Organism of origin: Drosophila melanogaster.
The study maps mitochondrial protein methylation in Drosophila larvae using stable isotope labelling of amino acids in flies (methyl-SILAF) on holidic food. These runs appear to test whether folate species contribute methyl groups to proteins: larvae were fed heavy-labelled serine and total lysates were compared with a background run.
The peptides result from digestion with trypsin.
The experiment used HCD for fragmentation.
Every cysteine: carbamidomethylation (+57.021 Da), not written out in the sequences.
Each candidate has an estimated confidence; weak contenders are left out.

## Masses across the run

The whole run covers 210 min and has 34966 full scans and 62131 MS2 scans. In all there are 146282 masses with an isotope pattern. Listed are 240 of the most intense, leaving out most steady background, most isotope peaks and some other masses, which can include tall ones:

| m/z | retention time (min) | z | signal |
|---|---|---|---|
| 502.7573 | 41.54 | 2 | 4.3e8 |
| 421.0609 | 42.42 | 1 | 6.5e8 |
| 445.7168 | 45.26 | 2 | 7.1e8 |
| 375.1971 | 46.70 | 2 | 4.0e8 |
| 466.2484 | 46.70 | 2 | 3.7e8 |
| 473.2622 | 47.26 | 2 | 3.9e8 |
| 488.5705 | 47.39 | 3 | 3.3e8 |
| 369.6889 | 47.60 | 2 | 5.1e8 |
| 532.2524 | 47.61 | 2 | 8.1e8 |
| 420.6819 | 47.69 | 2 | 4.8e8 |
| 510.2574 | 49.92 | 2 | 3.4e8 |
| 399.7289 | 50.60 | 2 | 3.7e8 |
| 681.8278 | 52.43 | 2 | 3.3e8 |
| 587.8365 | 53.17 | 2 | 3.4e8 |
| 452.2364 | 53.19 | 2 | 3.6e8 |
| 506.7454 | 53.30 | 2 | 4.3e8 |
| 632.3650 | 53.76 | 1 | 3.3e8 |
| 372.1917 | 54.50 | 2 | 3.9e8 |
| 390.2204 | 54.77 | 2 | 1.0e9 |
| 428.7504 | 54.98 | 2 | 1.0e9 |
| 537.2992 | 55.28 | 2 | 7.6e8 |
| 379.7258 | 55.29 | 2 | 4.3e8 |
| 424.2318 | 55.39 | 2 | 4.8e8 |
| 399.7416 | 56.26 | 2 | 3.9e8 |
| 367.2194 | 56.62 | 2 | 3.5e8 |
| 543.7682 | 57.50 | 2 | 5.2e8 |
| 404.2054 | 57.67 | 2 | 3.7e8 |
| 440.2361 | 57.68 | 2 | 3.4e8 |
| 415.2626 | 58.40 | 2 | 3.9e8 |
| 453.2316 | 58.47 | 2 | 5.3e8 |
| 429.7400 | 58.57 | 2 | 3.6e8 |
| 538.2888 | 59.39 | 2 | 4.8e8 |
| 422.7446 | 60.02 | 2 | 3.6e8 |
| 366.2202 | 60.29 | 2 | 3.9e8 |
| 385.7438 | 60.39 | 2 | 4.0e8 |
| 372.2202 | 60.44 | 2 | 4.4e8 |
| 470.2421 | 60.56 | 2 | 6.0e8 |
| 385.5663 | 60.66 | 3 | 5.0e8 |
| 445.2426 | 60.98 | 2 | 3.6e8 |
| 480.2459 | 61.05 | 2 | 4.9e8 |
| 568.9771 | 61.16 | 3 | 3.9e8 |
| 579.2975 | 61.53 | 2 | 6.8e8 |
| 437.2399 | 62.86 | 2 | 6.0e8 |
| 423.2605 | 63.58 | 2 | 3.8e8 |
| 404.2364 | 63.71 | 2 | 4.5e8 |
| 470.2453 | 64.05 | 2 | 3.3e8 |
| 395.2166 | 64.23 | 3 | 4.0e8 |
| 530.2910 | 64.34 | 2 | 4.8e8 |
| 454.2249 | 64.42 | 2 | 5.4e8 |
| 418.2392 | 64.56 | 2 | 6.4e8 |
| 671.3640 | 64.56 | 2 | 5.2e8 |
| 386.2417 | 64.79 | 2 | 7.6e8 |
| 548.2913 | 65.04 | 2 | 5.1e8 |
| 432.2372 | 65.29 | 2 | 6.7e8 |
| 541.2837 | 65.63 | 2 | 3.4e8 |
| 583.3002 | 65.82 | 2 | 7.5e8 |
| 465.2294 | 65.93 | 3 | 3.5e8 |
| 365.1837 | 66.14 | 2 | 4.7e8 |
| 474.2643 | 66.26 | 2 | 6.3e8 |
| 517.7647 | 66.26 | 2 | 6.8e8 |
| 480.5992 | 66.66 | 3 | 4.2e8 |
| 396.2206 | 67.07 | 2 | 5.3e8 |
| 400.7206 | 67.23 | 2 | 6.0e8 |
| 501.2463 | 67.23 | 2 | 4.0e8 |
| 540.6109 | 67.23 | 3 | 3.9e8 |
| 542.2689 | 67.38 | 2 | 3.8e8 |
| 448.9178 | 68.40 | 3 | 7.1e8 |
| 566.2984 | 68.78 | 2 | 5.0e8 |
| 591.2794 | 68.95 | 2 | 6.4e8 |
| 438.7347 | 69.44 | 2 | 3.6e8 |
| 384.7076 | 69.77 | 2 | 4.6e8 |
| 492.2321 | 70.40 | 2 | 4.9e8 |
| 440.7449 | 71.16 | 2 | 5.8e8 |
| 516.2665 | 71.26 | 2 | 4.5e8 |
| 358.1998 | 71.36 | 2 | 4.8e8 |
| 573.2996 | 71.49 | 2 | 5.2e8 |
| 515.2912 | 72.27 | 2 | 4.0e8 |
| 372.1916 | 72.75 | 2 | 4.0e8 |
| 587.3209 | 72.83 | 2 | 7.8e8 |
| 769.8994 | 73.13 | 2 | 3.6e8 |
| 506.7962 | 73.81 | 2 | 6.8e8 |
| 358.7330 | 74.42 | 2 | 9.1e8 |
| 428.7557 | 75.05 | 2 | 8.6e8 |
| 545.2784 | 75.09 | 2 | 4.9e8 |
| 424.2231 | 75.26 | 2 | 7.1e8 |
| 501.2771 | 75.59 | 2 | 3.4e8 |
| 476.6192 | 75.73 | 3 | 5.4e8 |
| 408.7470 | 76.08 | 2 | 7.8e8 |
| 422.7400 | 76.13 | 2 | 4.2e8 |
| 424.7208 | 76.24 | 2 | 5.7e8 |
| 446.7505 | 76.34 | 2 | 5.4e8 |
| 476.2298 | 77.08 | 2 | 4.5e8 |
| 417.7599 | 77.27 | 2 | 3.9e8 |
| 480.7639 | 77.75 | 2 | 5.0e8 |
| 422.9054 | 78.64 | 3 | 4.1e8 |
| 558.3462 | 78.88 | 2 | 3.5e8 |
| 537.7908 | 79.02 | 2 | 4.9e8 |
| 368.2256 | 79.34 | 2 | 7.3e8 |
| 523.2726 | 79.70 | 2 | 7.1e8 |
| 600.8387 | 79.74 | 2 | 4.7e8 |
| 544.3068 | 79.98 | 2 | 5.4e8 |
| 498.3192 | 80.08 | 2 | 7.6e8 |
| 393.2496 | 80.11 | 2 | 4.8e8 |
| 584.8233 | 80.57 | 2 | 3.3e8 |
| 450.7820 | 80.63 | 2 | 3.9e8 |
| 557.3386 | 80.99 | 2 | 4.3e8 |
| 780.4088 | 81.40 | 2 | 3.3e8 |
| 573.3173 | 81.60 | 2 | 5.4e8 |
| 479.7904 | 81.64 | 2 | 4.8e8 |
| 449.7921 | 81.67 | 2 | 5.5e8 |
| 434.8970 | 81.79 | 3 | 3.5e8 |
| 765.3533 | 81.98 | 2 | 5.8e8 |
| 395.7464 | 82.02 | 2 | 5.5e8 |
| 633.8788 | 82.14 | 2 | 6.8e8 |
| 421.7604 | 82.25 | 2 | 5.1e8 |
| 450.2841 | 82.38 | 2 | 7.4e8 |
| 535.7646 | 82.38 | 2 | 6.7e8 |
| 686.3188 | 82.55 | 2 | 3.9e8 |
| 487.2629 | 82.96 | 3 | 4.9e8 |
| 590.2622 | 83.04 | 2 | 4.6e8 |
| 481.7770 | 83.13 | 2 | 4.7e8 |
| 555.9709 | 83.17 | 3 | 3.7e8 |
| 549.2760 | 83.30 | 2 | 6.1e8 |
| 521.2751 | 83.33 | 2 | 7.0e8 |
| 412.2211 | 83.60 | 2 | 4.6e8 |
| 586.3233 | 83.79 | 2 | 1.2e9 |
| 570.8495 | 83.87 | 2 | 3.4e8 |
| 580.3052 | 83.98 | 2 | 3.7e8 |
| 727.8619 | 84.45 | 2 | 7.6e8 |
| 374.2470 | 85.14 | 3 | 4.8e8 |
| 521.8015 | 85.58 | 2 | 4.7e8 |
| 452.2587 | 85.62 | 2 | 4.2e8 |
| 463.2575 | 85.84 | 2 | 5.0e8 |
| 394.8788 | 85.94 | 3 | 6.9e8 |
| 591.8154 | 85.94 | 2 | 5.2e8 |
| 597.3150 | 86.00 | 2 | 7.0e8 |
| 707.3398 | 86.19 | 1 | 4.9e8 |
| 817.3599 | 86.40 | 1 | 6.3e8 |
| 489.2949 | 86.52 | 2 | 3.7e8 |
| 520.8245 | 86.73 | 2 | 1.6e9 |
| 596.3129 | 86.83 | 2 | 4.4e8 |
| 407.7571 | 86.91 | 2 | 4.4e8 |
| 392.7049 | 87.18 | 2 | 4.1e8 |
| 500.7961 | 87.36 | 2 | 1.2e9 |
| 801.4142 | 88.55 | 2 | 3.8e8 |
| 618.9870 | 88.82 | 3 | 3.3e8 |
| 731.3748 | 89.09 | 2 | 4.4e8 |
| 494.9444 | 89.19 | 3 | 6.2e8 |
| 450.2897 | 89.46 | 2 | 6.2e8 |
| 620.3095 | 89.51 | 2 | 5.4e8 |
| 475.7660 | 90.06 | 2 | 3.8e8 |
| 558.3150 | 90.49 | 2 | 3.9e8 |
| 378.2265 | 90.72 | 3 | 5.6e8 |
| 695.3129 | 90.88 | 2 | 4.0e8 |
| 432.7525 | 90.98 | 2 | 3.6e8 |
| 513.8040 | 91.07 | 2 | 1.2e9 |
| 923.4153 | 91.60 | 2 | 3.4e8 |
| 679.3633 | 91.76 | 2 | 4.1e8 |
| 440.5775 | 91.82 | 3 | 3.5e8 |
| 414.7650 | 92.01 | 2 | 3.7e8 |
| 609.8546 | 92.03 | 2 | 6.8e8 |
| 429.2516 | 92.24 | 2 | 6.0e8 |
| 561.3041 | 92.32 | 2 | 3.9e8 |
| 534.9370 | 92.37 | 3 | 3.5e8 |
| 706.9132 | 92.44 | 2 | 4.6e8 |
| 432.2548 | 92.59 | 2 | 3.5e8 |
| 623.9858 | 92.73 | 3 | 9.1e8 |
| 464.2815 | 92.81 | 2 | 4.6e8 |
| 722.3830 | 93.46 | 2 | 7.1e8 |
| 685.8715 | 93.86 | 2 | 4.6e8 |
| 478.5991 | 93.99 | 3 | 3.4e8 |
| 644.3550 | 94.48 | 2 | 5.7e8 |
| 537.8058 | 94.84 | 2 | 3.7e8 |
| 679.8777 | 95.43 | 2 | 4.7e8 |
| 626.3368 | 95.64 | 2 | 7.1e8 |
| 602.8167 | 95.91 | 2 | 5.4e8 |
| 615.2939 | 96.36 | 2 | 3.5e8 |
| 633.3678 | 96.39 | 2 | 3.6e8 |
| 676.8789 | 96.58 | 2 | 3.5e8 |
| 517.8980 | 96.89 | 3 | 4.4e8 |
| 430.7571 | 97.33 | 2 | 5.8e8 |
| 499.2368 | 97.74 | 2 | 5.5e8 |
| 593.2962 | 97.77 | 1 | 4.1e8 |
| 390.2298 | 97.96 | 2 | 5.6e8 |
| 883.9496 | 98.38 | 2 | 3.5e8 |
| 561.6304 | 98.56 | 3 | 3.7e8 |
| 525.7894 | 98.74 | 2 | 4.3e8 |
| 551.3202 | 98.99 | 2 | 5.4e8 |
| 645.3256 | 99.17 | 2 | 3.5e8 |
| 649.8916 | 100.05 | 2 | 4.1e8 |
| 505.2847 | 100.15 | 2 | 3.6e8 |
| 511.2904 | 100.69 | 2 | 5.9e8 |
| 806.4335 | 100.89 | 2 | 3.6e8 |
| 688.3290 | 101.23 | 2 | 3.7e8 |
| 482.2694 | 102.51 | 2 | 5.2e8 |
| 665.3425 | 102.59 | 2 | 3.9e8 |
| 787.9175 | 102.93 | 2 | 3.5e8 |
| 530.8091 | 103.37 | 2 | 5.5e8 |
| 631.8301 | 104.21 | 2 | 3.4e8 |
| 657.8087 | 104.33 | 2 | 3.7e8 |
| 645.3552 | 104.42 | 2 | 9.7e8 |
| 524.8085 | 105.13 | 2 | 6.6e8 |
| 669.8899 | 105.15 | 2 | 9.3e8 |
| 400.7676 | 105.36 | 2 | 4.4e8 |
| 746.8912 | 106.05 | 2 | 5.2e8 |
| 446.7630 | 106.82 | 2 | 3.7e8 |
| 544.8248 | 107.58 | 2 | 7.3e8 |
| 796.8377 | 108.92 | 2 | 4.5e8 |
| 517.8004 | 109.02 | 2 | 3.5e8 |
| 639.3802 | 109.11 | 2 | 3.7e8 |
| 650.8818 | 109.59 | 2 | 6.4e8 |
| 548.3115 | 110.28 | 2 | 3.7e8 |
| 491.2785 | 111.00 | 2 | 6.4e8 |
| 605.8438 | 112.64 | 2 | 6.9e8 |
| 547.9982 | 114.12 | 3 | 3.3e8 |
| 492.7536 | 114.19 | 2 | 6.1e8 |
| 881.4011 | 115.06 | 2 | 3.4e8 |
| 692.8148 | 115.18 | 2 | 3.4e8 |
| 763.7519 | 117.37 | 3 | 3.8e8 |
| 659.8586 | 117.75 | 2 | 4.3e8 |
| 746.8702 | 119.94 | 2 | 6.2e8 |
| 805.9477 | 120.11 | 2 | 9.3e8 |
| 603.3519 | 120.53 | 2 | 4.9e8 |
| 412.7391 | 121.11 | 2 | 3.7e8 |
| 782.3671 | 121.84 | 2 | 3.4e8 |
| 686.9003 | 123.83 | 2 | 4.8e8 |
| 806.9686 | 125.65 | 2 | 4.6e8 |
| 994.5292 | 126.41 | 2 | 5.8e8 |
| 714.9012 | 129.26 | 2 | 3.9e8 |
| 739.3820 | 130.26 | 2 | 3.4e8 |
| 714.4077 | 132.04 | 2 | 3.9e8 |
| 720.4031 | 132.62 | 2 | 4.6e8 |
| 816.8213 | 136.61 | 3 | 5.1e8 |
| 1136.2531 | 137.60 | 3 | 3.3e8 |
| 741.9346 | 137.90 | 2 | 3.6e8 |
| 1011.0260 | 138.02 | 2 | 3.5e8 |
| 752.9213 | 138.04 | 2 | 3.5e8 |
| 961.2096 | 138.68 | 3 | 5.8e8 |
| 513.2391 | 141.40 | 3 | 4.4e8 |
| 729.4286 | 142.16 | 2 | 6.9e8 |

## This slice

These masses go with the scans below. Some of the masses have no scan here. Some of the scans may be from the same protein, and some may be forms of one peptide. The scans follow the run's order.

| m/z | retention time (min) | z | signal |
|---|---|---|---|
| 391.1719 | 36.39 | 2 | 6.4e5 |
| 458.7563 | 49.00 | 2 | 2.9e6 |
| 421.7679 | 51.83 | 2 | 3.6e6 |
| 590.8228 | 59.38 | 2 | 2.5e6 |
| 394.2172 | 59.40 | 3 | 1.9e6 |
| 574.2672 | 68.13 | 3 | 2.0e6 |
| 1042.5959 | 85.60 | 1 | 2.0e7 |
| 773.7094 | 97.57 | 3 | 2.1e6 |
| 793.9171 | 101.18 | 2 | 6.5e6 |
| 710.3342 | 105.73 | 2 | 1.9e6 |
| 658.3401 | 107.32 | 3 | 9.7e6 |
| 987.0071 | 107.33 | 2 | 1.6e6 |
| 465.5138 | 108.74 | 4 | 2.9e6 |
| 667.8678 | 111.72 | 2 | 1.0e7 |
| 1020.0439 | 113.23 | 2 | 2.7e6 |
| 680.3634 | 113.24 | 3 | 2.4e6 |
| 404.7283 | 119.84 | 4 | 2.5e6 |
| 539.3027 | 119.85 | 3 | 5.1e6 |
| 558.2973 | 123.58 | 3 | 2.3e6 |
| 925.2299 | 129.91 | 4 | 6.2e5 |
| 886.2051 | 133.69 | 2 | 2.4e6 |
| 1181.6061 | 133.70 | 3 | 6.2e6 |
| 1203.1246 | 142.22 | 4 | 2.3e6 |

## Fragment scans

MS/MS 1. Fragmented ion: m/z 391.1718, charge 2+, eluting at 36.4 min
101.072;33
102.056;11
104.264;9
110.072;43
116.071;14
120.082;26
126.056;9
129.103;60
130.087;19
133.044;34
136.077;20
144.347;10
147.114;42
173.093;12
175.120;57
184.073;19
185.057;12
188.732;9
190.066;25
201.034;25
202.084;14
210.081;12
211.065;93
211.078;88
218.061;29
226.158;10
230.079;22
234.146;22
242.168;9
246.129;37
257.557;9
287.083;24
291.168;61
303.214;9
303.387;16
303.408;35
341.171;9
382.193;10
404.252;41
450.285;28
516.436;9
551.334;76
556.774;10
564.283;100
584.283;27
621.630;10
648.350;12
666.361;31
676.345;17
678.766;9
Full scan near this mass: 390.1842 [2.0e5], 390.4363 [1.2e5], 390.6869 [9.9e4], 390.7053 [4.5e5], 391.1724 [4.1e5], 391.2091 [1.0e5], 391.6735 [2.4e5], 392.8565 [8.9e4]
Marked peaks:
- 129.10: y1-H2O
- 130.09: y1-NH3
- 133.04: imm. C(cam)
- 147.11: y1
- 190.07: a2
- 218.06: b2
- 234.15: y2
- 291.17: y3
- 404.25: y4
- 564.28: y5
Peptide matches: {"GCCIGSK": "very high, 99%"}

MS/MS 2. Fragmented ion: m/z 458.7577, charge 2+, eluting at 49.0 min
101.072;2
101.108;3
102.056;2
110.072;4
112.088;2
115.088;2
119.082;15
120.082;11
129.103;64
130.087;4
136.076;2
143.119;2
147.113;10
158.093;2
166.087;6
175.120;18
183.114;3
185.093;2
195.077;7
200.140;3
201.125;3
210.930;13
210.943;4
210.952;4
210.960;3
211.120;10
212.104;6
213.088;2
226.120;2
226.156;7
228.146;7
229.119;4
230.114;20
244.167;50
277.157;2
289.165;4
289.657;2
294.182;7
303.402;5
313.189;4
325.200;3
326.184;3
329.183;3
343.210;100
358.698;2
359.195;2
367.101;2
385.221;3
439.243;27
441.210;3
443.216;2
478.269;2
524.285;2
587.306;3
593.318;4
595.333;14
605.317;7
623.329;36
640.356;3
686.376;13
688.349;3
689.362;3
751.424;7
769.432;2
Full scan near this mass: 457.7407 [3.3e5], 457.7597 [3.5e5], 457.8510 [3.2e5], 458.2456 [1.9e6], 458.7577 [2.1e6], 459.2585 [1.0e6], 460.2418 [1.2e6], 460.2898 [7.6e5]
Marked peaks:
- 101.11: imm. K
- 112.09: imm. R-NH3
- 120.08: imm. F
- 166.09: y1
- 211.12: b2-NH3
- 228.15: b2
- 277.16: y2-NH3
- 294.18: y2
- 313.19: internal-PSK
- 325.20: b3
- 439.24: b4
- 478.27: y4
- 524.29: internal-PNPSK
- 595.33: a6
- 605.32: b6-H2O
- 623.33: b6
- 689.36: y6
- 751.42: b7
Peptide matches: {"ARPNPSKF": "very high, 98%"}

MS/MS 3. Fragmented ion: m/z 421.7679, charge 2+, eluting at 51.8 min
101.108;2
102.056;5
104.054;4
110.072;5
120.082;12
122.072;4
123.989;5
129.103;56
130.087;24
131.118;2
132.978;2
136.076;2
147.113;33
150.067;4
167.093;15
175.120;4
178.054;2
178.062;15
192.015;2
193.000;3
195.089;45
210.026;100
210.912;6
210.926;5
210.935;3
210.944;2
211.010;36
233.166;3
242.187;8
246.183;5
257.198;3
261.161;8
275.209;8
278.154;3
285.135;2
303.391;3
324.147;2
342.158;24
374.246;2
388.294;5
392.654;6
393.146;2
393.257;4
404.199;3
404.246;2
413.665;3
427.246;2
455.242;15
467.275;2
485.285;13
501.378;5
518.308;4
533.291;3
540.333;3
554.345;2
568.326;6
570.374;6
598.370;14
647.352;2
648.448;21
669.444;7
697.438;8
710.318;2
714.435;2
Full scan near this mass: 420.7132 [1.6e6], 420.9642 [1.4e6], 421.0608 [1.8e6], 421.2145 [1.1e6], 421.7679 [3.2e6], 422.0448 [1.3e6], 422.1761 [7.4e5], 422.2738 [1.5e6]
Marked peaks:
- 101.11: imm. K
- 110.07: imm. H
- 120.08: imm. F
- 129.10: y1-H2O
- 130.09: y1-NH3
- 147.11: y1
- 167.09: a2
- 195.09: b2
- 257.20: y2-H2O
- 275.21: y2
- 324.15: b3-H2O
- 342.16: b3
- 374.25: internal-FLL
- 388.29: y3
- 393.26: y6²⁺
- 427.25: a4
- 455.24: b4
- 501.38: y4
- 540.33: a5
- 568.33: b5
- 648.45: y5
Peptide matches: {"GHFLLKK": "very high, 99%"}

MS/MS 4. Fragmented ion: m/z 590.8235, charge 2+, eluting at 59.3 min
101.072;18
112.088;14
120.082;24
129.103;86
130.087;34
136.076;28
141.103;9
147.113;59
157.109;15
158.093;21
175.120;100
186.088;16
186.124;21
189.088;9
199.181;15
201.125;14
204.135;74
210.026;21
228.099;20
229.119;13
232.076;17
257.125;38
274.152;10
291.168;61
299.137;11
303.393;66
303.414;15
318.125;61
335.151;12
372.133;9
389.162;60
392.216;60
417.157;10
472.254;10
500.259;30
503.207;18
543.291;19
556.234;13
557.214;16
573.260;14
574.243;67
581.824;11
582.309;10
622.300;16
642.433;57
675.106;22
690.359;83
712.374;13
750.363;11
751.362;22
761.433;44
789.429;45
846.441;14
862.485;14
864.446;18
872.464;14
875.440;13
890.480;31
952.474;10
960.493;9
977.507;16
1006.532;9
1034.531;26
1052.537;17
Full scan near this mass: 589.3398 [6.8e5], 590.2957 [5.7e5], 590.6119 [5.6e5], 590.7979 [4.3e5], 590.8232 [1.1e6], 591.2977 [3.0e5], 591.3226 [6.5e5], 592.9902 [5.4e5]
Marked peaks:
- 112.09: imm. R-NH3
- 120.08: imm. F
- 129.10: y1-H2O
- 130.09: y1-NH3
- 147.11: y1
- 186.12: y2-H2O
- 204.14: y2
- 291.17: y3
- 392.22: y4
- 472.25: b4
- 543.29: b5
- 582.31: precursor-NH3²⁺
- 690.36: b6
- 761.43: a7
- 789.43: b7
- 862.49: a8
- 872.46: b8-H2O
- 890.48: b8
- 977.51: b9
- 1006.53: y10-H2O
- 1034.53: b10
Peptide matches: {"RVSEAFVTSGK": "very high, 99%"}

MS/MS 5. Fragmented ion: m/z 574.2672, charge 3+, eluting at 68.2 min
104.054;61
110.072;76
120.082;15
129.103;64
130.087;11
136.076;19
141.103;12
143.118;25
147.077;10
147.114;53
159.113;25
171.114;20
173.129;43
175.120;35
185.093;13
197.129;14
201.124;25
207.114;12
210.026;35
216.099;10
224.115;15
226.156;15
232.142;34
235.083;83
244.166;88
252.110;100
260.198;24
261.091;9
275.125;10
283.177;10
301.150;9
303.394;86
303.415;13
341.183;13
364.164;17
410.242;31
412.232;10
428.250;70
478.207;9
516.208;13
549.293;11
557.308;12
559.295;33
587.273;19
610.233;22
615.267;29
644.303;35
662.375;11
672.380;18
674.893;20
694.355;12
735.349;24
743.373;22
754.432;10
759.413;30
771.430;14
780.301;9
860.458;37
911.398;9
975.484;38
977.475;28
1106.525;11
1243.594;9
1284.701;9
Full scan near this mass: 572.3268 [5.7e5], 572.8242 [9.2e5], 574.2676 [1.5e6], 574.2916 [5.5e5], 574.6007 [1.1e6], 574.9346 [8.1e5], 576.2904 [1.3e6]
Marked peaks:
- 104.05: imm. M
- 110.07: imm. H
- 129.10: y1-H2O
- 130.09: y1-NH3
- 147.11: y1
- 173.13: internal-SI-CO
- 185.09: internal-PS
- 201.12: internal-SI
- 224.12: a2
- 226.16: y2-H2O
- 235.08: b2-NH3
- 244.17: y2
- 252.11: b2
- 364.16: internal-HPE
- 410.24: y4-H2O
- 428.25: y4
- 478.21: b4
- 516.21: b9-H2O²⁺
- 559.30: y5
- 587.27: a5
- 610.23: internal-PEHMD
- 615.27: b5
- 672.38: y6
- 735.35: y13²⁺
- 759.41: y7
- 860.46: y8
- 975.48: y9
- 1106.53: y10
- 1243.59: y11
Peptide matches: {"NHPEHMDTSIMPSPK": "very high, 99%"}

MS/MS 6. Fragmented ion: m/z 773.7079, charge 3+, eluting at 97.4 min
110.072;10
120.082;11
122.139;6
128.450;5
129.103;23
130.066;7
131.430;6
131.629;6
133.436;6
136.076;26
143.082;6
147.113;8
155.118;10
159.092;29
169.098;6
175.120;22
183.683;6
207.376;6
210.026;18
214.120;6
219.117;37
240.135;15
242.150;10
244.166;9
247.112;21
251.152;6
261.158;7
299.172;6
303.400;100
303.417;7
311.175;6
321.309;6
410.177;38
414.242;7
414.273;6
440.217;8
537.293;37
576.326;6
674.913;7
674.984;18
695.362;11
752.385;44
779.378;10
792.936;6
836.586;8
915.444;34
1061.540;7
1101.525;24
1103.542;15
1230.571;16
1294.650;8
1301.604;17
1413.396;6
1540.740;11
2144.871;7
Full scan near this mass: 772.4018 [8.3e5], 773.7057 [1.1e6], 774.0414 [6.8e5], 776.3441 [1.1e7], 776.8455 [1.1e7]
Marked peaks:
- 110.07: imm. H
- 136.08: imm. Y
- 143.08: internal-AA
- 159.09: imm. W
- 169.10: internal-PA
- 175.12: y1
- 214.12: internal-AAA
- 219.12: a2
- 240.14: internal-PAA
- 242.15: internal-LQ
- 247.11: b2
- 311.18: internal-PAAA
- 410.18: b3
- 440.22: internal-PAAAE
- 537.29: y4
- 695.36: y6
- 752.39: y7
- 779.38: b6
- 915.44: y8
- 1101.53: y9
- 1230.57: y10
- 1301.60: y11
- 1540.74: y14
Peptide matches: {"M(ox)VYLQQPAAAEWYGSAPHQR": "very high, 99%"}

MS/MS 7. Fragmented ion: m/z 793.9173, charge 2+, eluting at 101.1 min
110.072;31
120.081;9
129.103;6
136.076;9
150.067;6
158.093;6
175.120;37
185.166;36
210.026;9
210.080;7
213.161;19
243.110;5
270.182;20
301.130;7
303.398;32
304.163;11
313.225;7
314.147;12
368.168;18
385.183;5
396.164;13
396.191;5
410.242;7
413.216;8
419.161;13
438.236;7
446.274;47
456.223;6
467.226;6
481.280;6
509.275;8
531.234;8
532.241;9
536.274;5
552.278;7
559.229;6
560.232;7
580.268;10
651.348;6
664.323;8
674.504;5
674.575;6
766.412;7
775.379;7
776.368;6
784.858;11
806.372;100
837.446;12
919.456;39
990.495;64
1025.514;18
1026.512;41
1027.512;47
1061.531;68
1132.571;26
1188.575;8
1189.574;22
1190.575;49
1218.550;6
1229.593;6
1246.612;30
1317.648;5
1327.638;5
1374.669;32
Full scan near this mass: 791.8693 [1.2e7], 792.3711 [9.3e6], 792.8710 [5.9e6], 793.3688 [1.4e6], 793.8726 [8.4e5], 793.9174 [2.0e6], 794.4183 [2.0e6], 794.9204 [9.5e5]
Marked peaks:
- 120.08: imm. F
- 158.09: y1-NH3
- 175.12: y1
- 185.17: a2
- 213.16: b2
- 243.11: internal-GAN
- 270.18: b3
- 304.16: y2
- 314.15: internal-GANA
- 438.24: b5-NH3
- 509.28: b6-NH3
- 651.35: b8-NH3
- 806.37: y6
- 919.46: y7
- 990.50: y8
- 1061.53: y9
- 1132.57: y10
- 1229.59: y11-NH3
- 1246.61: y11
- 1317.65: y12
- 1374.67: y13
Peptide matches: {"IVGANAAALPEFEER": "very high, 99%"}

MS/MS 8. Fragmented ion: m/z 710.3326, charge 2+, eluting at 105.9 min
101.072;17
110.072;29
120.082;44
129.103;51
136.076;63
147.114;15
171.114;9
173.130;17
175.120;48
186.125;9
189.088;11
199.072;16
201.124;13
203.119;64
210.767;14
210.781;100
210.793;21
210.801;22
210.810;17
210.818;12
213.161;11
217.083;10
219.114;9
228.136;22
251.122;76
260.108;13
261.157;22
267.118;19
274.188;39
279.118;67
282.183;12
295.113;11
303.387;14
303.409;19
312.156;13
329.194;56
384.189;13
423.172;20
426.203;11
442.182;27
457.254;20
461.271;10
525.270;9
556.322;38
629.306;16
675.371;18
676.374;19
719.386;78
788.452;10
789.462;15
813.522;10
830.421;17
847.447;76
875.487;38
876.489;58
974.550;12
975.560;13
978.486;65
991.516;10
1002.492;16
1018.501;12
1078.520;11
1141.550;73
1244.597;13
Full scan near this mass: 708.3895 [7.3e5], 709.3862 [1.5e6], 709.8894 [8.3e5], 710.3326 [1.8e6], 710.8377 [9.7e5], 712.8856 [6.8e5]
Marked peaks:
- 101.07: imm. Q
- 120.08: imm. F
- 136.08: imm. Y
- 175.12: y1
- 228.14: internal-VQ
- 251.12: a2
- 260.11: internal-MQ
- 267.12: internal-MY-CO
- 279.12: b2
- 295.11: internal-MY
- 329.19: y3
- 423.17: internal-YMQ
- 442.18: b3
- 457.25: y4
- 556.32: y5
- 719.39: y6
- 830.42: y7-NH3
- 847.45: y7
- 978.49: y8
- 1141.55: y9
Peptide matches: {"FMYMQYVQPGR": "very high, 99%"}
Likely interfering peptide: ESLNVSIVDSINK [z=2] - y1 147.11, b2 217.08, y2 261.16, y4 461.27, y6 675.37, y7 788.45, y8 875.49, y9 974.55

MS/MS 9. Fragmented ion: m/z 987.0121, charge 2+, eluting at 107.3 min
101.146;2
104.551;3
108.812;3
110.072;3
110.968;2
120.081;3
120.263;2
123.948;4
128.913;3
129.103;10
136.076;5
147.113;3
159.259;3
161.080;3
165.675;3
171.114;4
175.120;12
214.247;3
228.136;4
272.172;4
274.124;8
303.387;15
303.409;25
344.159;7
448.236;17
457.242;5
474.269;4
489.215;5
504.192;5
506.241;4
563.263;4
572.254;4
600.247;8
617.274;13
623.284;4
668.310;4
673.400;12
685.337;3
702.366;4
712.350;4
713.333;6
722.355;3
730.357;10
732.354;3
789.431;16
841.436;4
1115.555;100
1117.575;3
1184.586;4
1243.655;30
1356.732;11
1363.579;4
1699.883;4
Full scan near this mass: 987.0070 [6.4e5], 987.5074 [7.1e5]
Marked peaks:
- 175.12: y1
- 274.12: b2
- 344.16: internal-TNQ
- 448.24: y3
- 457.24: internal-TNQL
- 489.22: b4
- 504.19: internal-CTNQ
- 563.26: y4
- 600.25: b5-NH3
- 617.27: b5
- 702.37: a6
- 712.35: b6-H2O
- 713.33: b6-NH3
- 730.36: b6
- 789.43: y6
- 1115.56: y9
- 1184.59: b10
- 1243.66: y10
- 1356.73: y11
- 1699.88: y14
Peptide matches: {"ICTNQLKPNDLIDCIR": "high, 90%"}

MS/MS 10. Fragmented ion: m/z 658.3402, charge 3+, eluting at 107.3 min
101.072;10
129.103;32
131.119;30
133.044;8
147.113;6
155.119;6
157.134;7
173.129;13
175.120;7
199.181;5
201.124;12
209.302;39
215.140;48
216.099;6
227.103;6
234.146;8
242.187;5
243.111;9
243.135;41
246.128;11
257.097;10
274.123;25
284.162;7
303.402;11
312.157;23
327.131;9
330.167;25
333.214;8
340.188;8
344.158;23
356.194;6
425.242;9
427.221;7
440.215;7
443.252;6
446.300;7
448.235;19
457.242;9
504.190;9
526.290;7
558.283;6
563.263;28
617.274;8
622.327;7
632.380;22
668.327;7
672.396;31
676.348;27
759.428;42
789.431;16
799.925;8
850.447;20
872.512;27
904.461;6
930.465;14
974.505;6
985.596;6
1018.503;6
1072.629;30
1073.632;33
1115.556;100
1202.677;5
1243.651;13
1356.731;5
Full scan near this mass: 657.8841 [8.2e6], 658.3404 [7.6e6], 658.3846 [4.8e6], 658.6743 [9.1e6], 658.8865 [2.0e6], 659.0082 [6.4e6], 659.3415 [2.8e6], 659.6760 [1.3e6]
Same neutral mass as scan 9, in a different charge state and at about the same time. Shared peaks include scan 9's b5, y1, y3, y4, y6, y9, y10 and y11.
Marked peaks:
- 101.07: imm. Q
- 133.04: imm. C(cam)
- 175.12: y1
- 246.13: a2
- 274.12: b2
- 327.13: internal-PND
- 330.17: y5-NH3²⁺
- 344.16: internal-TNQ
- 356.19: internal-NQL
- 440.22: internal-PNDL
- 448.24: y3
- 457.24: internal-TNQL
- 504.19: internal-CTNQ
- 558.28: y9²⁺
- 563.26: y4
- 617.27: b5
- 622.33: y10²⁺
- 668.33: internal-PNDLID
- 676.35: y5
- 789.43: y6
- 799.93: y13²⁺
- 850.45: y14²⁺
- 904.46: y7
- 930.47: y15²⁺
- 1018.50: y8
- 1115.56: y9
- 1243.65: y10
- 1356.73: y11
Peptide matches: {"ICTNQLKPNDLIDCIR": "very high, 99%"}
Likely interfering peptide: IESLLSPEIVSK [z=2] - y1 147.11, y2 234.15, b2 243.14, y3 333.21, b4 443.25, y4 446.30, y6 672.40, y7 759.43, y8 872.51, y9 985.60, y10 1072.63

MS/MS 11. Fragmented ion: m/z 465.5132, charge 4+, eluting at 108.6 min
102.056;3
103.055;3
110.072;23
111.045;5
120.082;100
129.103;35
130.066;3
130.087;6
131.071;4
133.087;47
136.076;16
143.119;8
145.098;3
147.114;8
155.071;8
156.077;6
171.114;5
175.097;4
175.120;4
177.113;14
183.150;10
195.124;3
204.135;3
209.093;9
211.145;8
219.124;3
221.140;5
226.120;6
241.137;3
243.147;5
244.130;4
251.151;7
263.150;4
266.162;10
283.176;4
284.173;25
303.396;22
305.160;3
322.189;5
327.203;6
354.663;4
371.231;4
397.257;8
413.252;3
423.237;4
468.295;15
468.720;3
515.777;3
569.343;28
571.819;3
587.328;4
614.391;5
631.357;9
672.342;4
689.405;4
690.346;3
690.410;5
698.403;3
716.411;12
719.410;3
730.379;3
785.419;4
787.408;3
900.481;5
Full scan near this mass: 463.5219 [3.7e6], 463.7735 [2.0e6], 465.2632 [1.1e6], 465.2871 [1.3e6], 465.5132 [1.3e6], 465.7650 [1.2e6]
Marked peaks:
- 102.06: imm. E
- 110.07: imm. H
- 120.08: imm. F
- 129.10: y1-H2O
- 130.09: y1-NH3
- 143.12: internal-GL-CO
- 147.11: y1
- 171.11: internal-GL
- 183.15: internal-PL-CO
- 211.15: internal-PL
- 226.12: b2-NH3
- 243.15: b2
- 244.13: internal-DK
- 251.15: internal-IH
- 266.16: y2-H2O
- 284.17: y2
- 322.19: internal-AIH
- 397.26: y3
- 413.25: b4
- 423.24: internal-TAIH
- 468.30: y4
- 569.34: y5
- 571.82: b10²⁺
- 698.40: y6-H2O
- 716.41: y6
- 785.42: b7
Peptide matches: {"NKGLEDKFPLFTAIHK isolated at M+1": "very high, 99%"}

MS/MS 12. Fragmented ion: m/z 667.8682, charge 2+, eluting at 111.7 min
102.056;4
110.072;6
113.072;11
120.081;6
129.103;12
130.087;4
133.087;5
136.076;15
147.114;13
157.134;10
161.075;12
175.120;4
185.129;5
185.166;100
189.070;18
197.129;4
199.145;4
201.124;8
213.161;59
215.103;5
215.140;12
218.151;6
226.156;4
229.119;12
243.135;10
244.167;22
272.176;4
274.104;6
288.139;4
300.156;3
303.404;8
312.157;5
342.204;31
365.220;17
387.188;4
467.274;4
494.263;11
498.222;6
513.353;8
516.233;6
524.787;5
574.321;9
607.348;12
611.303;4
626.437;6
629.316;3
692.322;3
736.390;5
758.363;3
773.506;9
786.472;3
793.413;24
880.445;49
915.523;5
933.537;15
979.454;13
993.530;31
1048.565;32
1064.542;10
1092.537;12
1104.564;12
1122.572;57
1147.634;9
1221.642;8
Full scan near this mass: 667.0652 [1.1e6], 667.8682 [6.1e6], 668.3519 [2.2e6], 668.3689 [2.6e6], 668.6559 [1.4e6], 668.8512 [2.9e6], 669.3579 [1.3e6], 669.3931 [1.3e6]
Marked peaks:
- 102.06: imm. E
- 120.08: imm. F
- 129.10: y1-H2O
- 130.09: y1-NH3
- 147.11: y1
- 185.17: a2
- 201.12: y2-NH3
- 213.16: b2
- 215.14: internal-EL-CO
- 218.15: y2
- 229.12: internal-VE
- 243.14: internal-EL
- 274.10: internal-SGE
- 300.16: internal-GEL
- 342.20: b3
- 365.22: y3
- 387.19: internal-ELSG
- 494.26: y4
- 607.35: y5
- 736.39: y6
- 793.41: y7
- 880.45: y8
- 993.53: y9
- 1104.56: y10-H2O
- 1122.57: y10
- 1221.64: y11
Peptide matches: {"IVELSGELEFAK": "very high, 99%"}
Likely interfering peptide: GMVDCFIRIPK [z=2] - b2 189.07, y2 244.17, b3 288.14, y4 513.35, y5 626.44, y6 773.51, y7 933.54, b8 979.45, y8 1048.57, b9 1092.54, y9 1147.63

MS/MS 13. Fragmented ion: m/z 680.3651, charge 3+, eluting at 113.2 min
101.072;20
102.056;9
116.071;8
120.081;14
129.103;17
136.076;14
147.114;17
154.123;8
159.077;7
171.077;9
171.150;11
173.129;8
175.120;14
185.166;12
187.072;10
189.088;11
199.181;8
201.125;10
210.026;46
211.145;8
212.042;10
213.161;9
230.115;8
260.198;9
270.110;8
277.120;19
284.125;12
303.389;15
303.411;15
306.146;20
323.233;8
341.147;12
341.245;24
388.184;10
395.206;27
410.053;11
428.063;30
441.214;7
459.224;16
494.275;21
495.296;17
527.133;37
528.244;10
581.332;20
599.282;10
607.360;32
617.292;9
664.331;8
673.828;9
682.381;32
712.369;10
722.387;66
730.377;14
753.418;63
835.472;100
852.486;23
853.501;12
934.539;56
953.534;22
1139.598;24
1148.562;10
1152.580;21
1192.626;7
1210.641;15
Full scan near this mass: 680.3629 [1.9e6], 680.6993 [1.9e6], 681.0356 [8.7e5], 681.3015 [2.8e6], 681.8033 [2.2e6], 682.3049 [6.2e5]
Marked peaks:
- 101.07: imm. Q
- 102.06: imm. E
- 129.10: y1-H2O
- 136.08: imm. Y
- 147.11: y1
- 171.08: b2-H2O
- 189.09: b2
- 230.12: internal-AAS
- 260.20: y2
- 388.18: b4
- 441.21: b5-H2O
- 459.22: b5
- 528.24: b6-H2O
- 581.33: y5
- 599.28: b7-H2O
- 617.29: b7
- 682.38: y6
- 712.37: b8-H2O
- 730.38: b8
- 753.42: y7
- 852.49: y8
- 953.53: y9
- 1139.60: y11
- 1192.63: y12-H2O
- 1210.64: y12
Peptide matches: {"STQAASALVAGETVATGTYLK": "very high, 99%"}

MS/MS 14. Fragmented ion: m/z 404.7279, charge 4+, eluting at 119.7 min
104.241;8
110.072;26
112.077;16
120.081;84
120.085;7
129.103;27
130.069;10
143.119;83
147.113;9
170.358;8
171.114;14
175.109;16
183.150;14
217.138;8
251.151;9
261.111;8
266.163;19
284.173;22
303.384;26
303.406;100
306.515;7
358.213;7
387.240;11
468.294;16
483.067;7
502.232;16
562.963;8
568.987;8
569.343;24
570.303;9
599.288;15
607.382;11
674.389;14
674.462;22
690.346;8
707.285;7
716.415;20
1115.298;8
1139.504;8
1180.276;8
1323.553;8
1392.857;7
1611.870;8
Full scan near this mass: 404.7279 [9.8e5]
Marked peaks:
- 110.07: imm. H
- 120.08: imm. F
- 129.10: y1-H2O
- 143.12: a2
- 147.11: y1
- 171.11: b2
- 266.16: y2-H2O
- 284.17: y2
- 358.21: internal-FPL
- 468.29: y4
- 569.34: y5
- 690.35: b6
- 716.42: y6
Peptide matches: {"GLEDKFPLFTAIHK": "very high, 99%"}

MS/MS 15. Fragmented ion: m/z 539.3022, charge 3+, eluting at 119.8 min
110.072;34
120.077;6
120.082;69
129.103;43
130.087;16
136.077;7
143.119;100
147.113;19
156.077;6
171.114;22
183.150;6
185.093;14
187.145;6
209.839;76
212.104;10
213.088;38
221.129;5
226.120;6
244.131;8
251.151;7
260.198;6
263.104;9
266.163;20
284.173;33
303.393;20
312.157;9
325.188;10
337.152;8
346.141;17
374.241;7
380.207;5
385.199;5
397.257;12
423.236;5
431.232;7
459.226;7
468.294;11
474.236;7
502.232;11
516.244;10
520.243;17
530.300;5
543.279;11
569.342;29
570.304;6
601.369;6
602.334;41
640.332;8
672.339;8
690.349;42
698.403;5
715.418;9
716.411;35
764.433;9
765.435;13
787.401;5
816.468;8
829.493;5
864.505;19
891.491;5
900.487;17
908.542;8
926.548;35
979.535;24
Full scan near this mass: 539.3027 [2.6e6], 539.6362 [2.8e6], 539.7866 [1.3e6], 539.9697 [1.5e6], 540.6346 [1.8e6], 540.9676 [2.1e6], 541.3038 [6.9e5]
Same neutral mass as scan 14, at another charge and at about the same time. Recurring here: that scan's b2, b6, y1, y2, y4, y5 and y6.
Marked peaks:
- 110.07: imm. H
- 120.08: imm. F
- 129.10: y1-H2O
- 130.09: y1-NH3
- 143.12: a2
- 147.11: y1
- 171.11: b2
- 244.13: internal-DK
- 251.15: internal-IH
- 266.16: y2-H2O
- 284.17: y2
- 385.20: b7-H2O²⁺
- 397.26: y3
- 423.24: internal-TAIH
- 468.29: y4
- 520.24: internal-EDKF
- 530.30: internal-PLFTA
- 543.28: b5
- 569.34: y5
- 672.34: b6-H2O
- 690.35: b6
- 698.40: y6-H2O
- 716.41: y6
- 787.40: b7
- 829.49: y7
- 900.49: b8
- 908.54: y8-H2O
- 926.55: y8
Peptide matches: {"GLEDKFPLFTAIHK": "very high, 99%"}

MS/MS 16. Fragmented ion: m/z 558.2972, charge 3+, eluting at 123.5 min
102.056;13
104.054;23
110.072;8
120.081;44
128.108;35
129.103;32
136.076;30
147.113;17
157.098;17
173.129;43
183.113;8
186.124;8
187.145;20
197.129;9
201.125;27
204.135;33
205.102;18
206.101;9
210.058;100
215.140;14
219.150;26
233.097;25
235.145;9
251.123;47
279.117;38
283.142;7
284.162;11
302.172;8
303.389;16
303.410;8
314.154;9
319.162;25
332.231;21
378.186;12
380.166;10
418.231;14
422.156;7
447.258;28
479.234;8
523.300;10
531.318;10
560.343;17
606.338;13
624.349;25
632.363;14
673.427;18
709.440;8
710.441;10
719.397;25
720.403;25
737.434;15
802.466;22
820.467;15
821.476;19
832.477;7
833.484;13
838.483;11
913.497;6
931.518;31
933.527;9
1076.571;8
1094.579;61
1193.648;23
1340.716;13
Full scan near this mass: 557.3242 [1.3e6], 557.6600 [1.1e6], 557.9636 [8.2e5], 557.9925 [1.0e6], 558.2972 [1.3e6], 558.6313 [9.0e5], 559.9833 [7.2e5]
Marked peaks:
- 102.06: imm. E
- 104.05: imm. M
- 120.08: imm. F
- 129.10: y1-H2O
- 136.08: imm. Y
- 147.11: y1
- 173.13: a2
- 183.11: b2-H2O
- 201.13: b2
- 314.15: b3-H2O
- 332.23: y3
- 378.19: internal-MFV
- 380.17: internal-TMF
- 422.16: internal-YEE
- 447.26: y4
- 479.23: b4
- 560.34: y5
- 673.43: y6
- 802.47: y7
- 913.50: y8-H2O
- 931.52: y8
- 1076.57: y9-H2O
- 1094.58: y9
- 1193.65: y10
- 1340.72: y11
Peptide matches: {"VTMFVYEELIDGKK isolated at M+1": "high, 95%"}

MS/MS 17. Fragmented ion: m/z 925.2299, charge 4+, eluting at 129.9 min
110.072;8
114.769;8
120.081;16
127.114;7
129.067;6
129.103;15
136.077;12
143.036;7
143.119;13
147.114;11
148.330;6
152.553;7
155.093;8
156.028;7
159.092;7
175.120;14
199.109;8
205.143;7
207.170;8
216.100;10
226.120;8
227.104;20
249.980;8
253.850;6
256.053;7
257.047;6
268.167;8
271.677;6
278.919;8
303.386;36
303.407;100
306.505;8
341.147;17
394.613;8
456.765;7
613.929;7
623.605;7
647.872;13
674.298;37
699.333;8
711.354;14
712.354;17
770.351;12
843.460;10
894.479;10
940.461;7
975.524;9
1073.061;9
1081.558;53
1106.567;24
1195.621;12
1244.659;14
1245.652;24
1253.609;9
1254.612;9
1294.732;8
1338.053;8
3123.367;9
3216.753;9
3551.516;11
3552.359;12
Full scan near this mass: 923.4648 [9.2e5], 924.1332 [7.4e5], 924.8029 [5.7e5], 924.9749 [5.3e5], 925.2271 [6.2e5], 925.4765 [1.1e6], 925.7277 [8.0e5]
Marked peaks:
- 120.08: imm. F
- 136.08: imm. Y
- 143.12: a2
- 175.12: y1
- 268.17: b3
- 341.15: internal-PEN
- 647.87: y12²⁺
- 843.46: y15²⁺
- 940.46: b9
- 975.52: y17²⁺
- 1081.56: y19²⁺
- 1245.65: y22²⁺
- 1294.73: y12
Peptide matches: {"GLPENPNAFGPLTNLPDYTYLDGRPTPLGANQKR isolated at M+1": "low, 50%"}

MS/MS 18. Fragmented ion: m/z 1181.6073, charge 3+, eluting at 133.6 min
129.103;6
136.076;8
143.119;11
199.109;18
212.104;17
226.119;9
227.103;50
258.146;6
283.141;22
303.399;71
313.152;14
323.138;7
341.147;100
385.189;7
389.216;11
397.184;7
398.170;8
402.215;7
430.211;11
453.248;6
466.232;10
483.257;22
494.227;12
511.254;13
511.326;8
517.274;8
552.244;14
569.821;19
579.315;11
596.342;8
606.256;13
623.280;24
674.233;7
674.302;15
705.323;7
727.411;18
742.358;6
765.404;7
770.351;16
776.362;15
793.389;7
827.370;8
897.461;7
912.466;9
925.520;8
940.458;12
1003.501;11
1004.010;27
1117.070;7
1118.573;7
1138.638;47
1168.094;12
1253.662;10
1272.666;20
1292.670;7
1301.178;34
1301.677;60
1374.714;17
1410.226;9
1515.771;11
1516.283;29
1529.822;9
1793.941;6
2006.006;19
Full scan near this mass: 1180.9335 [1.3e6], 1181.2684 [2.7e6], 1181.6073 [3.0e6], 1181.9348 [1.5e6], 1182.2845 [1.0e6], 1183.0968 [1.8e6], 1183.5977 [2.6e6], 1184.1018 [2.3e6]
Marked peaks:
- 129.10: y1-H2O
- 136.08: imm. Y
- 143.12: a2
- 258.15: y2-NH3
- 283.14: internal-PNA
- 323.14: internal-PEN-H2O
- 341.15: internal-PEN
- 389.22: y3
- 397.18: internal-NPNA
- 430.21: internal-PNAF
- 453.25: internal-PLGAN
- 483.26: a5
- 494.23: b5-NH3
- 511.25: b5
- 517.27: y5
- 552.24: internal-PENPN
- 569.82: y11²⁺
- 623.28: internal-PENPNA
- 705.32: b7-NH3
- 727.41: y7
- 765.40: y14²⁺
- 776.36: b8-NH3
- 793.39: b8
- 897.46: y16²⁺
- 912.47: a9
- 925.52: y9
- 940.46: b9
- 1003.50: y18²⁺
- 1004.01: y18²⁺ iso1
- 1117.07: y20²⁺
- 1138.64: y11
- 1253.66: y12
- 1272.67: y23²⁺
- 1292.67: y24-NH3²⁺
- 1301.18: y24²⁺
- 1301.68: y24²⁺ iso1
- 1374.71: y25²⁺
- 1410.23: y26²⁺
- 1515.77: y28²⁺
- 1516.28: y28²⁺ iso1
- 1529.82: y14
- 1793.94: y16
- 2006.01: y18
Peptide matches: {"GLPENPNAFGPLTNLPDYTYLDGRPTPLGANQK isolated at M+2": "high, 90%"}

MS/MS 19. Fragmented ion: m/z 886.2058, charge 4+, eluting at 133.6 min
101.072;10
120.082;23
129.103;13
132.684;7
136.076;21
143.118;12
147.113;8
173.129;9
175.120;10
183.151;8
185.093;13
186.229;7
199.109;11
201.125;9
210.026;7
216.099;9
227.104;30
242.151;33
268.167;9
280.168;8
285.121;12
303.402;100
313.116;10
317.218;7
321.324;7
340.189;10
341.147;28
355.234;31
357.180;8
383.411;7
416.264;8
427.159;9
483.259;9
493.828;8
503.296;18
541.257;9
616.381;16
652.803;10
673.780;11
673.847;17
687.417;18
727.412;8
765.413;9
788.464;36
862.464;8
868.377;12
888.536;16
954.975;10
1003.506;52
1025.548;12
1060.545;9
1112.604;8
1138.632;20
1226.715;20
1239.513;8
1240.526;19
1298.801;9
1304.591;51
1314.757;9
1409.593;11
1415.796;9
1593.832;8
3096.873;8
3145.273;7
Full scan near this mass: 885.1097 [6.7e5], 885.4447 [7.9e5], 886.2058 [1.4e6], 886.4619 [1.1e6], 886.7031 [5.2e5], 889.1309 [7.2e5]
Marked peaks:
- 101.07: imm. Q
- 120.08: imm. F
- 129.10: y1-H2O
- 136.08: imm. Y
- 143.12: a2
- 147.11: y1
- 268.17: b3
- 727.41: y7
- 765.41: y14²⁺
- 954.98: y17²⁺
- 1003.51: y18²⁺
- 1138.63: y11
Peptide matches: {"GLPENPNAFGPLTNLPDYTYLDGRPTPLGANQK isolated at M+1": "low, 55%"}

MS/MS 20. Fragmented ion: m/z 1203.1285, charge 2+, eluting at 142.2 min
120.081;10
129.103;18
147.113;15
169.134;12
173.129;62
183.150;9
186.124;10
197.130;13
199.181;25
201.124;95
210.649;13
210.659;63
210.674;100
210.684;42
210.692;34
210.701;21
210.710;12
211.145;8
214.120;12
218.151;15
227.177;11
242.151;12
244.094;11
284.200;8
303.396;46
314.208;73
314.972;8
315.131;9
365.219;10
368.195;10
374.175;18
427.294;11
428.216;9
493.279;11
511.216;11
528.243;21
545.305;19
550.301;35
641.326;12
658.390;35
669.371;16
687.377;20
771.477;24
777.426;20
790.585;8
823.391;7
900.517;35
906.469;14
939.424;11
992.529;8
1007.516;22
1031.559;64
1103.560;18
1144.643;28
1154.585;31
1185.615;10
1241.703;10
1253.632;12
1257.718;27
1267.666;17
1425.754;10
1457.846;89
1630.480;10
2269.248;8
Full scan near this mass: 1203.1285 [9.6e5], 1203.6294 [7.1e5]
Marked peaks: -
Peptide matches: unidentified

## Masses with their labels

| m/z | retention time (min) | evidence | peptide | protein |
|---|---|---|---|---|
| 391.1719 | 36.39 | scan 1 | GCCIGSK | RpL3 |
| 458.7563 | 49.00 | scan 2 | ARPNPSKF | RE13370p (Q9VNS3) |
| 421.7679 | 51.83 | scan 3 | GHFLLKK | mRpL52 |
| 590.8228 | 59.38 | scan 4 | RVSEAFVTSGK | Gpdh1 |
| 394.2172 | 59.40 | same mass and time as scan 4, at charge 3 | RVSEAFVTSGK | Gpdh1 |
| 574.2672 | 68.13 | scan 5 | NHPEHMDTSIMPSPK | Gpdh1 |
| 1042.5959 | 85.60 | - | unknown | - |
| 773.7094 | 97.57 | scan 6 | M(ox)VYLQQPAAAEWYGSAPHQR | RE13370p (Q9VNS3) |
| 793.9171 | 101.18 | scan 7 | IVGANAAALPEFEER | Gpdh1 |
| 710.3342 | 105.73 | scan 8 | FMYMQYVQPGR | RE13370p (Q9VNS3) |
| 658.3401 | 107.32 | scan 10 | ICTNQLKPNDLIDCIR | Gpdh1 |
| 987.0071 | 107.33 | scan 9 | ICTNQLKPNDLIDCIR | Gpdh1 |
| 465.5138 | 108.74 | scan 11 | NKGLEDKFPLFTAIHK isolated at M+1 | Gpdh1 |
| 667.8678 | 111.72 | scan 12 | IVELSGELEFAK | mRpL52 |
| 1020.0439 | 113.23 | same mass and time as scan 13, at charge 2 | STQAASALVAGETVATGTYLK | RE13370p (Q9VNS3) |
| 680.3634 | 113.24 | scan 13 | STQAASALVAGETVATGTYLK | RE13370p (Q9VNS3) |
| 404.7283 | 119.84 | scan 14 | GLEDKFPLFTAIHK | Gpdh1 |
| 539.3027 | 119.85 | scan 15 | GLEDKFPLFTAIHK | Gpdh1 |
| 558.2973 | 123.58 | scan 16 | VTMFVYEELIDGKK isolated at M+1 | Gpdh1 |
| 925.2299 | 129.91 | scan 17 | GLPENPNAFGPLTNLPDYTYLDGRPTPLGANQKR isolated at M+1 (uncertain) | mRpL52, if the peptide is right |
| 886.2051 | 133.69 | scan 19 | GLPENPNAFGPLTNLPDYTYLDGRPTPLGANQK isolated at M+1 (uncertain) | mRpL52, if the peptide is right |
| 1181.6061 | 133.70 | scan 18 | GLPENPNAFGPLTNLPDYTYLDGRPTPLGANQK isolated at M+2 | mRpL52 |
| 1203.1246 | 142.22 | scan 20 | unknown | - |

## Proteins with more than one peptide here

- Scans 2, 6, 8 and 13: 4 peptides of RE13370p (Dmel\CG11370, Q9VNS3). These scans cover residues 28-58, 63-83 and 337-344 of its 346 residues.
- Scans 3, 12 and 18: 3 peptides of Large ribosomal subunit protein mL52 (mRpL52, Q7JWG9). These scans cover residues 38-70, 83-94 and 120-126 of its 126 residues. Scans 17 and 19 may belong here too.
- Scans 4, 5, 7, 9, 10, 11, 14, 15 and 16: 7 peptides of Glycerol-3-phosphate dehydrogenase [NAD(+)], cytoplasmic (Gpdh1, P13706). These scans cover residues 22-50, 273-283 and 313-359 of its 363 residues.